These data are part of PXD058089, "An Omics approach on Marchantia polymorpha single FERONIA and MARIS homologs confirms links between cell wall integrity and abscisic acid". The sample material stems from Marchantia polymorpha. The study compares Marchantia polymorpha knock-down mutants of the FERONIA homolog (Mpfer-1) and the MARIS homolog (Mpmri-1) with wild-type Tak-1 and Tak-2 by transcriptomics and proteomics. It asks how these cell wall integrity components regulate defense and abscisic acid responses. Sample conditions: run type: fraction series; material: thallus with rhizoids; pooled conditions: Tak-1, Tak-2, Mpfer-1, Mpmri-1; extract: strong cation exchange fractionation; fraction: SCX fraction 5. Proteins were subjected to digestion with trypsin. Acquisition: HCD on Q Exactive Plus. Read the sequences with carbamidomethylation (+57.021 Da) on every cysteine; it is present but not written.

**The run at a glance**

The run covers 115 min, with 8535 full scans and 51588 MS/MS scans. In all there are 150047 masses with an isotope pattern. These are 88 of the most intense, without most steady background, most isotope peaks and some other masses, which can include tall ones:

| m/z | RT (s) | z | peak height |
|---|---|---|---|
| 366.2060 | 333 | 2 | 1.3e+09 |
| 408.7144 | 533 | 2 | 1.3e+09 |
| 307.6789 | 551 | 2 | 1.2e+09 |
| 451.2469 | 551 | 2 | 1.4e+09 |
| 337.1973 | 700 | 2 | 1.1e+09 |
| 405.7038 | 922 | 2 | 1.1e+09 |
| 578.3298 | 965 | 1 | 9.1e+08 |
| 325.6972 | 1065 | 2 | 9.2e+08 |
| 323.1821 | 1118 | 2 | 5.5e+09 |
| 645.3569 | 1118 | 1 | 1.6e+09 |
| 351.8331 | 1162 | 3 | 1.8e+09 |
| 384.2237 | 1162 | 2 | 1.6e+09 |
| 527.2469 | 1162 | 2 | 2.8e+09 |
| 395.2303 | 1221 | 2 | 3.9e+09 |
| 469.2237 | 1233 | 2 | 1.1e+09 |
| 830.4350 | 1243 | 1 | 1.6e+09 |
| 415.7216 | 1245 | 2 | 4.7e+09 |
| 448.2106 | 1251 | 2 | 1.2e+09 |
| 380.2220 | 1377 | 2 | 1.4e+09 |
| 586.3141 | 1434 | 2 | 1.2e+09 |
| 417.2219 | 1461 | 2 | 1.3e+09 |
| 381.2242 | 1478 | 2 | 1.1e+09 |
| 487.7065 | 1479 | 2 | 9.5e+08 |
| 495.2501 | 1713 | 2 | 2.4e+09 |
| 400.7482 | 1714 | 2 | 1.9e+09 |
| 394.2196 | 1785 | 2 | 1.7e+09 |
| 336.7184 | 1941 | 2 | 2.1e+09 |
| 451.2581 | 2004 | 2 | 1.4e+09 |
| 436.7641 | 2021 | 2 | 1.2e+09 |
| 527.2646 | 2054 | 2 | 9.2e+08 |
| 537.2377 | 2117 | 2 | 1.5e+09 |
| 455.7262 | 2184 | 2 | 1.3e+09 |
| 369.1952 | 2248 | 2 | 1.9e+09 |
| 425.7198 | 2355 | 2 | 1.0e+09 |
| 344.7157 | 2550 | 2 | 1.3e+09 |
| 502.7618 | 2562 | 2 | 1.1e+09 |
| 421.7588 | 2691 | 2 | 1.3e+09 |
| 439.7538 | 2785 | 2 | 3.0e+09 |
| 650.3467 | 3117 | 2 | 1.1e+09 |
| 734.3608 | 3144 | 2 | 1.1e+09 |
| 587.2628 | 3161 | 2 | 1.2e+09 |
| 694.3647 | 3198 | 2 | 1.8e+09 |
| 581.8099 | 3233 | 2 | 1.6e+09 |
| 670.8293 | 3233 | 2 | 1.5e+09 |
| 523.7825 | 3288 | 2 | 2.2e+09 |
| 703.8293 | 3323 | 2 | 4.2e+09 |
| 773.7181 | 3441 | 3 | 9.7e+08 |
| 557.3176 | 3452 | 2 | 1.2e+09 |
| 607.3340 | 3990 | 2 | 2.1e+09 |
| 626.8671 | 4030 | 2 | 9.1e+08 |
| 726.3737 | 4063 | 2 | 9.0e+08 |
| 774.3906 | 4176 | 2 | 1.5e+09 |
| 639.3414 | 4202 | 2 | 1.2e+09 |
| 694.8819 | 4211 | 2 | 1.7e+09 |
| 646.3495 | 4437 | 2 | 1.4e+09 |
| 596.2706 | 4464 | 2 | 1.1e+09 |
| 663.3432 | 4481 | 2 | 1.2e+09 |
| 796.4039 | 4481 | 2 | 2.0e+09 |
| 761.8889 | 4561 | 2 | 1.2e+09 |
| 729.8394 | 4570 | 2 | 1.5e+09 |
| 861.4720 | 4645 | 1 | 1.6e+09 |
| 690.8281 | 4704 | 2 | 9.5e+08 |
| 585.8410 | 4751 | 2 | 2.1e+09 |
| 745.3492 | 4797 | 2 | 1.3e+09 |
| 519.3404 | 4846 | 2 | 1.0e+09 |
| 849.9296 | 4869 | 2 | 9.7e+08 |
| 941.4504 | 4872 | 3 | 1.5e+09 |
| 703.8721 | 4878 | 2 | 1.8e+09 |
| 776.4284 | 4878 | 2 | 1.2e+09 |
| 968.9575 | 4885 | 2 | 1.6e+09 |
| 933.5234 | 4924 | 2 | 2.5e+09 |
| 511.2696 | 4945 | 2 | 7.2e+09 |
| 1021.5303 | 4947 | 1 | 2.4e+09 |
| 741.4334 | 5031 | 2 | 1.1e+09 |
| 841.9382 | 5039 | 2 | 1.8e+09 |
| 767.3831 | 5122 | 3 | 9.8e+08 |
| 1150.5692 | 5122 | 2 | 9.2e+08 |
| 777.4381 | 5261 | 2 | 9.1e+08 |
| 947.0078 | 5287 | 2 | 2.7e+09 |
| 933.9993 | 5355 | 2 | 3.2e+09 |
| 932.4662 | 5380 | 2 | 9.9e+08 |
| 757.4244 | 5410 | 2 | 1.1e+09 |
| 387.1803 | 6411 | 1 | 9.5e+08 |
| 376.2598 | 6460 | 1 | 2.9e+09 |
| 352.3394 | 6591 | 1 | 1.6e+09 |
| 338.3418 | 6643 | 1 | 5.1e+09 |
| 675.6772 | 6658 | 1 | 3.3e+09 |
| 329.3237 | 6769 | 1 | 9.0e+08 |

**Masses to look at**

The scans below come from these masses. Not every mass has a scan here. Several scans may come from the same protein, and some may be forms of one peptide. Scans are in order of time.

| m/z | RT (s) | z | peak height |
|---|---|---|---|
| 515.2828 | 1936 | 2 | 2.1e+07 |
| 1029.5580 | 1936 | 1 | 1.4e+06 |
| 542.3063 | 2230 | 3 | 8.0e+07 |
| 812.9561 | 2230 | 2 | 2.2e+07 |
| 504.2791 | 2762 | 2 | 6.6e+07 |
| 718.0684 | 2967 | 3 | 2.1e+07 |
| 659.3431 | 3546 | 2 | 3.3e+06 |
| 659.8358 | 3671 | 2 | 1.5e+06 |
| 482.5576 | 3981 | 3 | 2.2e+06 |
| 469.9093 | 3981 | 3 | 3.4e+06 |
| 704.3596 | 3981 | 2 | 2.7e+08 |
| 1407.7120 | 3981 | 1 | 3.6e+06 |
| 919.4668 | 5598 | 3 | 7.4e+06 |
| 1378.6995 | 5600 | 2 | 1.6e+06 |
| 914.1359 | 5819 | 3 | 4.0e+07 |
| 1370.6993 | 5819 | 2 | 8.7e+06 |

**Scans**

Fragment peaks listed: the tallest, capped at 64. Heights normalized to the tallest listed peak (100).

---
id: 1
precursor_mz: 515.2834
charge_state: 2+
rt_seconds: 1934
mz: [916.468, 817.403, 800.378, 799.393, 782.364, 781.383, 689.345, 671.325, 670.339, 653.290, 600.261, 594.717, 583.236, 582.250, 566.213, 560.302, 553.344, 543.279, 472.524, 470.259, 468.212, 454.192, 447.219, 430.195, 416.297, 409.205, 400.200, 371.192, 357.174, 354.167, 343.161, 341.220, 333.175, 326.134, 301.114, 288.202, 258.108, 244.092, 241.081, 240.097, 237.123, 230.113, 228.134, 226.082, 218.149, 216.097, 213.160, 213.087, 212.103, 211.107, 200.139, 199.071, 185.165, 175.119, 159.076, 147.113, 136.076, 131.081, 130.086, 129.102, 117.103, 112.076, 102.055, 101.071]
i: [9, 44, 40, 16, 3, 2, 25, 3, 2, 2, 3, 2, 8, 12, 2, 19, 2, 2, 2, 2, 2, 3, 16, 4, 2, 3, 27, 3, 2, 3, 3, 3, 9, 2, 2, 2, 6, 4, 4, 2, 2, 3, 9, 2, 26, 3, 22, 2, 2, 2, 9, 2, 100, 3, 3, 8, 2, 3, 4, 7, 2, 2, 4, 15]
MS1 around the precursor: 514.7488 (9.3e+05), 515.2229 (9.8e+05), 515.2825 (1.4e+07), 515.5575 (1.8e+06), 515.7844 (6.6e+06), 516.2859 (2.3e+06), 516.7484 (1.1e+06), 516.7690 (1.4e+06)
Fragment ions: y1 = 147.113, y2 = 218.149, y3 = 333.175, y4 = 447.219, y5 = 560.302, y6 = 689.345, y7 = 817.403, y7²⁺ = 409.205, y8 = 916.468, b2 = 213.160, b3 = 341.220, b4 = 470.259, y1-H2O = 129.102, y1-NH3 = 130.086, y2-H2O = 200.139, y4-NH3 = 430.195, y5-NH3 = 543.279, y7-H2O = 799.393, y7-NH3 = 800.378, y7-H2O²⁺ = 400.200, a2 = 185.165, VQ internal = 228.134, QE-CO internal = 230.113, QE-H2O internal = 240.097, QE internal = 258.108, NDA internal = 301.114, LND internal = 343.161, VQE internal = 357.174, QEL internal = 371.192, imm. Q = 101.071, imm. E = 102.055
Candidate: LVQELNDAK
Confidence in the match: very high

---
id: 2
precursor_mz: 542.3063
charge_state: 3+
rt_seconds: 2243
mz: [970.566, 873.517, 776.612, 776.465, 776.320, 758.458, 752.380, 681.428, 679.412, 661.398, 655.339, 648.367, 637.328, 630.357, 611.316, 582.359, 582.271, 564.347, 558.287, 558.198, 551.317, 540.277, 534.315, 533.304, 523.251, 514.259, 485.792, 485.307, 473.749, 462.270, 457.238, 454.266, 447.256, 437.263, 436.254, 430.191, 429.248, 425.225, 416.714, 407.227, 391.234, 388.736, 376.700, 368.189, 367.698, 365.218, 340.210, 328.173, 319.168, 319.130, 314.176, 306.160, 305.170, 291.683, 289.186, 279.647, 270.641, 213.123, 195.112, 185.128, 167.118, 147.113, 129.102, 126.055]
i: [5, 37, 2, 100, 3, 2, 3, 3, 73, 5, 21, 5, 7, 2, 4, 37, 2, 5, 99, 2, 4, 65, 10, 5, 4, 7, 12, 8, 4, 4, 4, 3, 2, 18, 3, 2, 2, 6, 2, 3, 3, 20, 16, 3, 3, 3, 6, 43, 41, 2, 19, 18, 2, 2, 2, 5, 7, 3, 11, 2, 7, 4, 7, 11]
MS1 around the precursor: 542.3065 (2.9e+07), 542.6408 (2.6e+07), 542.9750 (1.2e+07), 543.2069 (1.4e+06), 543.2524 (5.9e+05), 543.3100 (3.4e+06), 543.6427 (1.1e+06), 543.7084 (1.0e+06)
Fragment ions: y1 = 147.113, y3 = 289.186, y5 = 485.307, y6 = 582.359, y6²⁺ = 291.683, y7 = 679.412, y7²⁺ = 340.210, y8 = 776.465, y8²⁺ = 388.736, y9 = 873.517, y9²⁺ = 437.263, y10 = 970.566, y10²⁺ = 485.792, y11²⁺ = 534.315, b4 = 457.238, b5 = 558.287, b5²⁺ = 279.647, b6 = 655.339, b6²⁺ = 328.173, b7²⁺ = 376.700, b8²⁺ = 425.225, b9²⁺ = 473.749, y1-H2O = 129.102, b3-H2O = 368.189, b5-H2O = 540.277, b5-H2O²⁺ = 270.641, b6-H2O = 637.328, b6-H2O²⁺ = 319.168, b7-H2O²⁺ = 367.698, b8-NH3²⁺ = 416.714, a4 = 429.248, PP-CO internal = 167.118, PP internal = 195.112, PPVA internal = 365.218, PPPV internal = 391.234, QEAT internal = 430.191, PPVAA internal = 436.254, PPPVA internal = 462.270, PPPVAA internal = 533.304
Candidate: KQEATPPPPPPPVAAK
Confidence in the match: very high

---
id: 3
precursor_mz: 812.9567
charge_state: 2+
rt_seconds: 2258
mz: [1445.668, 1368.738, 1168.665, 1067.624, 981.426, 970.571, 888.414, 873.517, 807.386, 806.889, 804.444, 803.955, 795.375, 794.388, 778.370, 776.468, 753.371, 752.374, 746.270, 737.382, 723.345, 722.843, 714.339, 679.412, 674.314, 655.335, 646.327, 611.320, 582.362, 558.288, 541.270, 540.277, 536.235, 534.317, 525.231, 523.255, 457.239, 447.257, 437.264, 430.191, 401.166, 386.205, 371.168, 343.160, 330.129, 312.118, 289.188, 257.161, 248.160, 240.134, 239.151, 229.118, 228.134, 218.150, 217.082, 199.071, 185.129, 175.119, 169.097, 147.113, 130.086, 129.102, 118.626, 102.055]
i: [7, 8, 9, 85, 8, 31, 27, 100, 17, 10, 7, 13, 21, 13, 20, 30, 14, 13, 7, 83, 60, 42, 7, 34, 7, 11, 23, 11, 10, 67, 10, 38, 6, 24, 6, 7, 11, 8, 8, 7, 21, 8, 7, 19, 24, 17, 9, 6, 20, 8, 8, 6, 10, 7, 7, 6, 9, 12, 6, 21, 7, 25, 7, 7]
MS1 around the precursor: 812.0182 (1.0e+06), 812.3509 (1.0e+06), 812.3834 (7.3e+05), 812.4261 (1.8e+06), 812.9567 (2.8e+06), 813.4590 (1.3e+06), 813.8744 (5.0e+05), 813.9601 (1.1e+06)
Same neutral mass as scan 2, in a different charge state and at about the same time. Shared peaks include that scan's y3, y6, y7, y8, y9, y9²⁺, y10 and y11²⁺.
Fragment ions: y1 = 147.113, y2 = 218.150, y3 = 289.188, y6 = 582.362, y7 = 679.412, y8 = 776.468, y9 = 873.517, y9²⁺ = 437.264, y10 = 970.571, y11 = 1067.624, y11²⁺ = 534.317, y12 = 1168.665, y14 = 1368.738, b2 = 257.161, b3 = 386.205, b4 = 457.239, b5 = 558.288, b6 = 655.335, y1-H2O = 129.102, y1-NH3 = 130.086, b2-H2O = 239.151, b2-NH3 = 240.134, b5-H2O = 540.277, b5-NH3 = 541.270, p-H2O²⁺ = 803.955, p-NH3²⁺ = 804.444, QEAT internal = 430.191, imm. E = 102.055
Candidate: KQEATPPPPPPPVAAK
Confidence in the match: very high

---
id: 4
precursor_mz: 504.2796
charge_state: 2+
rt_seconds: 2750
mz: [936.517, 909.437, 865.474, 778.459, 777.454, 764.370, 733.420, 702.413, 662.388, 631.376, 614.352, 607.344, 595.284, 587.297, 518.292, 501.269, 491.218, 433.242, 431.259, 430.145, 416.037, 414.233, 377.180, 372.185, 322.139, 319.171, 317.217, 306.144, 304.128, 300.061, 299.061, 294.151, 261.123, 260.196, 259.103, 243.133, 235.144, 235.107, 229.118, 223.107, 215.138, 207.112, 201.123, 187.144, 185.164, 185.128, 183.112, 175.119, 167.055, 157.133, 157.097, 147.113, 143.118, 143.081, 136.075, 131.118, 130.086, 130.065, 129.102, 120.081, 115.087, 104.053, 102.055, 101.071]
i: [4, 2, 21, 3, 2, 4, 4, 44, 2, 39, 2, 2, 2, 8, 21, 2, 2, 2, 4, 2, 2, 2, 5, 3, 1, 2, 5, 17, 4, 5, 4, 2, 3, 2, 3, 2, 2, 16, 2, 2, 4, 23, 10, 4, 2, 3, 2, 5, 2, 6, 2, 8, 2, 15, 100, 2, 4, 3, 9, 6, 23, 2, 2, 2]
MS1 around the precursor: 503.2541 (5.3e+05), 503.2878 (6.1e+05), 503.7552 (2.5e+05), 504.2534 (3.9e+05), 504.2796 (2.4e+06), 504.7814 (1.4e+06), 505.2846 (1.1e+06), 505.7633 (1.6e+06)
Fragment ions: y1 = 147.113, y2 = 260.196, y3 = 317.217, y4 = 431.259, y5 = 518.292, y6 = 631.376, y7 = 702.413, y8 = 865.474, y8²⁺ = 433.242, y9 = 936.517, b2 = 143.081, b3 = 306.144, b4 = 377.180, y1-H2O = 129.102, y1-NH3 = 130.086, y4-NH3 = 414.233, y5-NH3 = 501.269, y6-NH3 = 614.352, a2 = 115.087, AL-CO internal = 157.133, LS-H2O internal = 183.112, AL internal = 185.128, LS internal = 201.123, AY-CO internal = 207.112, AY internal = 235.107, SNG internal = 259.103, LSNG internal = 372.185, imm. Y = 136.075
Candidate: AAYALSNGLK
Confidence in the match: very high

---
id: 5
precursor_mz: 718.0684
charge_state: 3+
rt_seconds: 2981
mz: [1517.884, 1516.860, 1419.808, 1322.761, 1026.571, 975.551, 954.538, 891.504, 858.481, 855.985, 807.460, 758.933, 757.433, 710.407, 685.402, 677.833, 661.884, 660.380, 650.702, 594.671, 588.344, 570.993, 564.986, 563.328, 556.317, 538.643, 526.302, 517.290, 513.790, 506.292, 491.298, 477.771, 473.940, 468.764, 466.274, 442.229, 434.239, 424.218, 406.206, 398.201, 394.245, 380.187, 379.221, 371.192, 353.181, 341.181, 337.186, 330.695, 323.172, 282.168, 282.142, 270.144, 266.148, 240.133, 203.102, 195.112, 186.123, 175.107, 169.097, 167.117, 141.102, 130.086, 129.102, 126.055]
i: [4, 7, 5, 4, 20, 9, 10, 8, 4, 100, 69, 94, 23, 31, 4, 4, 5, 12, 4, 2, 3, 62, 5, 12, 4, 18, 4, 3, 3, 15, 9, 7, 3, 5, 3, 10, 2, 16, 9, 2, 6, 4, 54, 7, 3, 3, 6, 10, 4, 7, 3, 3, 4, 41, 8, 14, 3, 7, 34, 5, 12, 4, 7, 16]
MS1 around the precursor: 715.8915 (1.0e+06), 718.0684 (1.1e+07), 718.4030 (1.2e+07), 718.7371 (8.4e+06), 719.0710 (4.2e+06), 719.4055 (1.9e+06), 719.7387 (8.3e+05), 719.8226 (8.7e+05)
Fragment ions: y4 = 466.274, y5 = 563.328, y5²⁺ = 282.168, y6 = 660.380, y6²⁺ = 330.695, y7 = 757.433, y7²⁺ = 379.221, y8 = 858.481, y10 = 1026.571, y10²⁺ = 513.790, y13 = 1322.761, y13²⁺ = 661.884, y14 = 1419.808, y14²⁺ = 710.407, y15 = 1516.860, y15²⁺ = 758.933, y16²⁺ = 807.460, y17²⁺ = 855.985, y18²⁺ = 891.504, y20²⁺ = 975.551, y20³⁺ = 650.702, b2 = 203.102, b4 = 371.192, b5 = 442.229, b3-H2O = 282.142, b4-H2O = 353.181, b5-H2O = 424.218, a2 = 175.107, PA-CO internal = 141.102, PP-CO internal = 167.117, PA internal = 169.097, PP internal = 195.112, PAA internal = 240.133, APP internal = 266.148, TPA internal = 270.144, PAAP internal = 337.186, TPAA internal = 341.181, PPAK internal = 394.245, PAAPP internal = 434.239, PPPAK internal = 491.298
Candidate: TTPAAPPPPPAKPATPPPPPPR
Confidence in the match: very high

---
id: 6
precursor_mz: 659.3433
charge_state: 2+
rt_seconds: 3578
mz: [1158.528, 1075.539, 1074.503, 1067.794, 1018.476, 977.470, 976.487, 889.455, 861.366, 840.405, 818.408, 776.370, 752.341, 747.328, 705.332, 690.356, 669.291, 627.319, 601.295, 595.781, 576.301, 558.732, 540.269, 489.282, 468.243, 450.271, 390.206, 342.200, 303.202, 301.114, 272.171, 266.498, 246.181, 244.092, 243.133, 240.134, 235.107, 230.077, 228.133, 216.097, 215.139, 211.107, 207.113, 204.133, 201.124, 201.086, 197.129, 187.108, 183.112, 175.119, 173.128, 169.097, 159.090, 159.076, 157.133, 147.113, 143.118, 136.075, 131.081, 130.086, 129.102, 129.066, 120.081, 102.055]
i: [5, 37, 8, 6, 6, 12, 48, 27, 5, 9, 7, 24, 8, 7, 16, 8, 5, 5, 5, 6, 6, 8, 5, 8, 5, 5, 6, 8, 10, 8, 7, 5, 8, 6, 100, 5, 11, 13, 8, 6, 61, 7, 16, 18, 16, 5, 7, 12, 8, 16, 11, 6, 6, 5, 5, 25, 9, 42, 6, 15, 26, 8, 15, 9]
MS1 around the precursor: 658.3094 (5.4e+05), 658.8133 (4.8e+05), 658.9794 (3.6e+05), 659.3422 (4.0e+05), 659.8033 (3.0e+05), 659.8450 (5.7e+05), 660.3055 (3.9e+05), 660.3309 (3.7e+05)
Fragment ions: y1 = 147.113, y2 = 204.133, y3 = 303.202, y4 = 489.282, y6 = 690.356, y7 = 818.408, y8 = 889.455, y9 = 976.487, y10 = 1075.539, b2 = 243.133, b3 = 342.200, y1-H2O = 129.102, y1-NH3 = 130.086, y2-NH3 = 187.108, a2 = 215.139, SA-CO internal = 131.081, SA internal = 159.076, imm. E = 102.055, imm. W = 159.090
Candidate: IEVSAQNSWVGK
Confidence in the match: very high

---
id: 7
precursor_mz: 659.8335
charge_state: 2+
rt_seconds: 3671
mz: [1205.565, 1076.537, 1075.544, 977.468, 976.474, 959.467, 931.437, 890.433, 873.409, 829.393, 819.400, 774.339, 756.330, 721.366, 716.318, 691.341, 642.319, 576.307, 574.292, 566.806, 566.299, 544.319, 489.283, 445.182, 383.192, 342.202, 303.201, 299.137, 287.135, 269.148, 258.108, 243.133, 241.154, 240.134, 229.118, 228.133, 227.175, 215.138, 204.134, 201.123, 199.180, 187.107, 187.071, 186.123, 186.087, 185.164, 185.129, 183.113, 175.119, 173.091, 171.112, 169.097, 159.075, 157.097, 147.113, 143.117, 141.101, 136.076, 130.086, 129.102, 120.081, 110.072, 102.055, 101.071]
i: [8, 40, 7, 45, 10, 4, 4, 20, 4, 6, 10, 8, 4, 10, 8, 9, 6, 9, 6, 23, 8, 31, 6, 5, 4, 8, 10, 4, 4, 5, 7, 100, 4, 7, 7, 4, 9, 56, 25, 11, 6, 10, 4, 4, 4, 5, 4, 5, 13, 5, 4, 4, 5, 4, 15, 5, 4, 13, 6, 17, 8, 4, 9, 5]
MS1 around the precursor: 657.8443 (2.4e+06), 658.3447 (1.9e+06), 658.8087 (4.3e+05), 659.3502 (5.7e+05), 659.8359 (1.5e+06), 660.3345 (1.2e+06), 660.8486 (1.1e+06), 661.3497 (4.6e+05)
Relative to scan 6, this peptide measures about 0.98 Da heavier. Shared peaks include that scan's b2, b3, y1, y2, y3 and y4. Moved by the same mass: that scan's y6 to 691.341, y7 to 819.400, y8 to 890.433, y9 to 977.468, y10 to 1076.537.
Fragment ions: y1 = 147.113, y2 = 204.134, y3 = 303.201, y4 = 489.283, y5 = 576.307, y6 = 691.341, y7 = 819.400, y8 = 890.433, y9 = 977.468, y10 = 1076.537, y11 = 1205.565, b2 = 243.133, b3 = 342.202, y1-H2O = 129.102, y1-NH3 = 130.086, y2-H2O = 186.123, y2-NH3 = 187.107, y8-NH3 = 873.409, y9-H2O = 959.467, a2 = 215.138, VG internal = 157.097, SA internal = 159.075, EV-CO internal = 201.123, EV internal = 229.118, SAQ internal = 287.135, imm. Q = 101.071, imm. E = 102.055
Candidate: IEVSAQN(deam)SWVGK
Confidence in the match: very high

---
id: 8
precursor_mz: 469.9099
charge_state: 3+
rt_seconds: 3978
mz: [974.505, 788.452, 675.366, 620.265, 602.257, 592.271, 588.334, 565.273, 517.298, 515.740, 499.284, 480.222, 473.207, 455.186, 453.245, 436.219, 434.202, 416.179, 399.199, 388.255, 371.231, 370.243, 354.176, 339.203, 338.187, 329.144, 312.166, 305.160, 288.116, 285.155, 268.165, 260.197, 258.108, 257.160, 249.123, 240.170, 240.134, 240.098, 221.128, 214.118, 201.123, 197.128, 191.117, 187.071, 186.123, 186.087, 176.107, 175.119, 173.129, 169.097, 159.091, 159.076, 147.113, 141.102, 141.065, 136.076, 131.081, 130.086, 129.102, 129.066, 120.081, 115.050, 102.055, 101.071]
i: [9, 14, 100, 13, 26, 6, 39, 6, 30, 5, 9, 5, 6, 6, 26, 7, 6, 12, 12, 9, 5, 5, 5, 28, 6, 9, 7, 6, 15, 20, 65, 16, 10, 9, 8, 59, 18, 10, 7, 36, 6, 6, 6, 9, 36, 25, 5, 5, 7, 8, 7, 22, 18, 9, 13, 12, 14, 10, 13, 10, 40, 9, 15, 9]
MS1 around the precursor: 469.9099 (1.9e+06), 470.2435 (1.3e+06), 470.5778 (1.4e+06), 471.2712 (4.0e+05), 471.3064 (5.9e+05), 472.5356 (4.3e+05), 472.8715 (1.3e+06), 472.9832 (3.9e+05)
Fragment ions: y1 = 147.113, y2 = 260.197, y3 = 388.255, y4 = 517.298, y5 = 588.334, y6 = 675.366, y6²⁺ = 338.187, y7 = 788.452, y9 = 974.505, b2 = 115.050, b3 = 186.087, b5 = 434.202, b7 = 620.265, y1-H2O = 129.102, y1-NH3 = 130.086, y3-H2O = 370.243, y3-NH3 = 371.231, y4-H2O = 499.284, b7-H2O = 602.257, a7 = 592.271, TGE internal = 288.116, AEQ internal = 329.144, SAEQ internal = 416.179, imm. Q = 101.071, imm. E = 102.055, imm. F = 120.081
Candidate: GGAFTGEISAEQLK
Confidence in the match: very high

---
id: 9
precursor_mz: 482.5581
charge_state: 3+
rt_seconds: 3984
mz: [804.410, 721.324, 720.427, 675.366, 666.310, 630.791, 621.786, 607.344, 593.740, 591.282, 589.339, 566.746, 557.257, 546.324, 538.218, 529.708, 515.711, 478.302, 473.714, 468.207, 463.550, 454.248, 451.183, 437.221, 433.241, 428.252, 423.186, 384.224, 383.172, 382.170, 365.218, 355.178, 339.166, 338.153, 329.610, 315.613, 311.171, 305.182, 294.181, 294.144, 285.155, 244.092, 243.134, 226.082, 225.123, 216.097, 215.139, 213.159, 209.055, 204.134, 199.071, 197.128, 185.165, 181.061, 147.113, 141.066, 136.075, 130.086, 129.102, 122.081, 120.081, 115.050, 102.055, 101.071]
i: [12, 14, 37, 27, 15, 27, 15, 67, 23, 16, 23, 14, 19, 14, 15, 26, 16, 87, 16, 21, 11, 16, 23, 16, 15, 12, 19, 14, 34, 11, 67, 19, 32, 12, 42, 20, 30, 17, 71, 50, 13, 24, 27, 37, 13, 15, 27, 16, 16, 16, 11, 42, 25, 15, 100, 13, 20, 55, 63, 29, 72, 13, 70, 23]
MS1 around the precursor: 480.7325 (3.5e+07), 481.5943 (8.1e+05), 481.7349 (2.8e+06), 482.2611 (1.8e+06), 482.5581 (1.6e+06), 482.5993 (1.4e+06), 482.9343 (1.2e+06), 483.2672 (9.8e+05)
Fragment ions: y1 = 147.113, y6 = 675.366, y10²⁺ = 557.257, y11²⁺ = 630.791, y12²⁺ = 666.310, y13³⁺ = 463.550, b2 = 115.050, y1-H2O = 129.102, y1-NH3 = 130.086, y11-H2O²⁺ = 621.786, imm. Q = 101.071, imm. E = 102.055, imm. F = 120.081
Candidate: GGAFTGEISAEQLK and a calcium ion in place of two protons (+37.947 Da), position not fixed by the fragments
Confidence in the match: low

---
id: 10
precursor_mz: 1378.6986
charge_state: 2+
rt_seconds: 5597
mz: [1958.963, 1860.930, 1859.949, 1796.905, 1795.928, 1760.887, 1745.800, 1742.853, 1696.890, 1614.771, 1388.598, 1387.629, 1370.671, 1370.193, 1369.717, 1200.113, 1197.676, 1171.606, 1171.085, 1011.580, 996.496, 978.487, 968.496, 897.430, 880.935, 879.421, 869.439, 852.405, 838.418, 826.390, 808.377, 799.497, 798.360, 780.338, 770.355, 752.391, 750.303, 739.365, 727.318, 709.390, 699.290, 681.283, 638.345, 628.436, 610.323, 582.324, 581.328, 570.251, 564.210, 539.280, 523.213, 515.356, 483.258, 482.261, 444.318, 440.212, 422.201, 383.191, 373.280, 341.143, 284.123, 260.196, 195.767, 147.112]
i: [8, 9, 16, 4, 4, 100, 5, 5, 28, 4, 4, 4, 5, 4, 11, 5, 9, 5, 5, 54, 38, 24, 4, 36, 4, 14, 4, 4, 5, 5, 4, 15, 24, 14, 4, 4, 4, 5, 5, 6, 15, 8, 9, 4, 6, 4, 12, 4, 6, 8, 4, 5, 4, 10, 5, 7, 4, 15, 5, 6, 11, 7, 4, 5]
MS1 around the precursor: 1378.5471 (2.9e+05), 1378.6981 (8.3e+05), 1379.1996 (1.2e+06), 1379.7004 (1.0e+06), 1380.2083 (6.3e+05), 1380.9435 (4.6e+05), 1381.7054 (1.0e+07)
Fragment ions: y1 = 147.112, y2 = 260.196, y3 = 373.280, y4 = 444.318, y5 = 515.356, y6 = 628.436, y8 = 799.497, y10 = 1011.580, y12 = 1197.676, y14 = 1369.717, y17 = 1760.887, y17²⁺ = 880.935, y18 = 1859.949, b7 = 570.251, b8 = 699.290, b9 = 798.360, b10 = 897.430, b11 = 996.496, b18 = 1745.800, y17-CH4SO = 1696.890, y17-H2O = 1742.853, b4-H2O = 341.143, b8-H2O = 681.283, b9-H2O = 780.338, b10-H2O = 879.421, b11-H2O = 978.487, a10 = 869.439, a11 = 968.496, p-NH3²⁺ = 1370.193, PGE internal = 284.123, PGEV internal = 383.191, PGEVV internal = 482.261, PFM(ox)GD internal = 564.210, PGEVVV internal = 581.328
Candidate: ASEAGPGEVVVPFM(ox)GDSVPDGNLAAILK
Confidence in the match: very high

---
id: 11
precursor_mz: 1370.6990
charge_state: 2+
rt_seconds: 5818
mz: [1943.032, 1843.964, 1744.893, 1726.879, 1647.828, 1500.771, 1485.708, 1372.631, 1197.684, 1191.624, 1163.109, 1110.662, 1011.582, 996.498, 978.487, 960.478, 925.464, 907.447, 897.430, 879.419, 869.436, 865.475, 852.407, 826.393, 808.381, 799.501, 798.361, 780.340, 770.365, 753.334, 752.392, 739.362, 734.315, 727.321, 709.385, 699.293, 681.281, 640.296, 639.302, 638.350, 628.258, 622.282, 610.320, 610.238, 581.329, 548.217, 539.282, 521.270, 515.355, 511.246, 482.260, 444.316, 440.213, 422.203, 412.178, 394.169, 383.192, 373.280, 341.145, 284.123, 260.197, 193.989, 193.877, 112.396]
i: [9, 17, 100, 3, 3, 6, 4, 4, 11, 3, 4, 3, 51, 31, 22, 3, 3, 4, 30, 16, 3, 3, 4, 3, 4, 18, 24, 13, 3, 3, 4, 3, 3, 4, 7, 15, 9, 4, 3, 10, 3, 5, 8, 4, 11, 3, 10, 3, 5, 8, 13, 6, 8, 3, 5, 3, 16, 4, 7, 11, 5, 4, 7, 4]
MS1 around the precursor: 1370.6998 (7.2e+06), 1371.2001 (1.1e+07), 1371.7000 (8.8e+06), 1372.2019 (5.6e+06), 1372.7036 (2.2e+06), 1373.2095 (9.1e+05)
Compared with scan 10, this peptide measures about 16.00 Da lighter. Shared peaks include that scan's b11, y2, y3, y4, y5, y8, y10 and y12. Moved by the same mass: scan 10's y17 to 1744.893, y18 to 1843.964.
Fragment ions: y2 = 260.197, y3 = 373.280, y4 = 444.316, y5 = 515.355, y8 = 799.501, y10 = 1011.582, y12 = 1197.684, y15 = 1500.771, y16 = 1647.828, y17 = 1744.893, y18 = 1843.964, y19 = 1943.032, y23²⁺ = 1163.109, y24²⁺ = 1191.624, b8 = 699.293, b9 = 798.361, b10 = 897.430, b11 = 996.498, y17-H2O = 1726.879, b4-H2O = 341.145, b8-H2O = 681.281, b10-H2O = 879.419, b11-H2O = 978.487, a9 = 770.365, a10 = 869.436, PGE internal = 284.123, PGEV internal = 383.192, PGEVV internal = 482.260, PFMGD internal = 548.217, PGEVVV internal = 581.329
Candidate: ASEAGPGEVVVPFMGDSVPDGNLAAILK
Confidence in the match: very high

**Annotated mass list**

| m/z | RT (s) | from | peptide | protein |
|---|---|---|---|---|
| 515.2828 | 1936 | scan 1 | LVQELNDAK | Triosephosphate isomerase (A0A176WM57) |
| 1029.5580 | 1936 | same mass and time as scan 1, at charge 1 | LVQELNDAK | Triosephosphate isomerase (A0A176WM57) |
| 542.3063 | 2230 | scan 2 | KQEATPPPPPPPVAAK | dihydrolipoyllysine-residue succinyltransferase (A0A176VF59) |
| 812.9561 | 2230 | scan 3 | KQEATPPPPPPPVAAK | dihydrolipoyllysine-residue succinyltransferase (A0A176VF59) |
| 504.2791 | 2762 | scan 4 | AAYALSNGLK | Triosephosphate isomerase (A0A176WM57) |
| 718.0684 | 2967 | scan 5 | TTPAAPPPPPAKPATPPPPPPR | dihydrolipoyllysine-residue succinyltransferase (A0A176VF59) |
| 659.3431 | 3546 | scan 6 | IEVSAQNSWVGK | Triosephosphate isomerase (A0A176WM57) |
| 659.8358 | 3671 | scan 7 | IEVSAQN(deam)SWVGK | Triosephosphate isomerase (A0A176WM57) |
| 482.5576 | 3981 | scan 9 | GGAFTGEISAEQLK, carrying a calcium ion in place of two protons (+37.947 Da) at an undetermined site (only a guess) | Triosephosphate isomerase (A0A176WM57), if the peptide is right |
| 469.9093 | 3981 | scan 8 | GGAFTGEISAEQLK | Triosephosphate isomerase (A0A176WM57) |
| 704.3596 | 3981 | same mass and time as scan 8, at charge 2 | GGAFTGEISAEQLK | Triosephosphate isomerase (A0A176WM57) |
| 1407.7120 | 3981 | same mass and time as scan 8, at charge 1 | GGAFTGEISAEQLK | Triosephosphate isomerase (A0A176WM57) |
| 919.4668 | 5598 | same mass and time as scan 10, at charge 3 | ASEAGPGEVVVPFM(ox)GDSVPDGNLAAILK | dihydrolipoyllysine-residue succinyltransferase (A0A176VF59) |
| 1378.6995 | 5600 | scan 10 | ASEAGPGEVVVPFM(ox)GDSVPDGNLAAILK | dihydrolipoyllysine-residue succinyltransferase (A0A176VF59) |
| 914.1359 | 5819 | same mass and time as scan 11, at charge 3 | ASEAGPGEVVVPFMGDSVPDGNLAAILK | dihydrolipoyllysine-residue succinyltransferase (A0A176VF59) |
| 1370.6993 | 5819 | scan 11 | ASEAGPGEVVVPFMGDSVPDGNLAAILK | dihydrolipoyllysine-residue succinyltransferase (A0A176VF59) |

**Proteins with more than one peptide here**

- Scans 1, 4, 6, 7 and 8: 4 peptides of Triosephosphate isomerase (AXG93_1467s1070, A0A176WM57). These scans cover residues 122-130, 157-182 and 211-220 of its 353 residues. Scan 9 may belong here too.
- Scans 2, 3, 5, 10 and 11: 3 peptides of dihydrolipoyllysine-residue succinyltransferase (AXG93_3426s1290, A0A176VF59). These scans cover residues 92-119 and 185-222 of its 468 residues.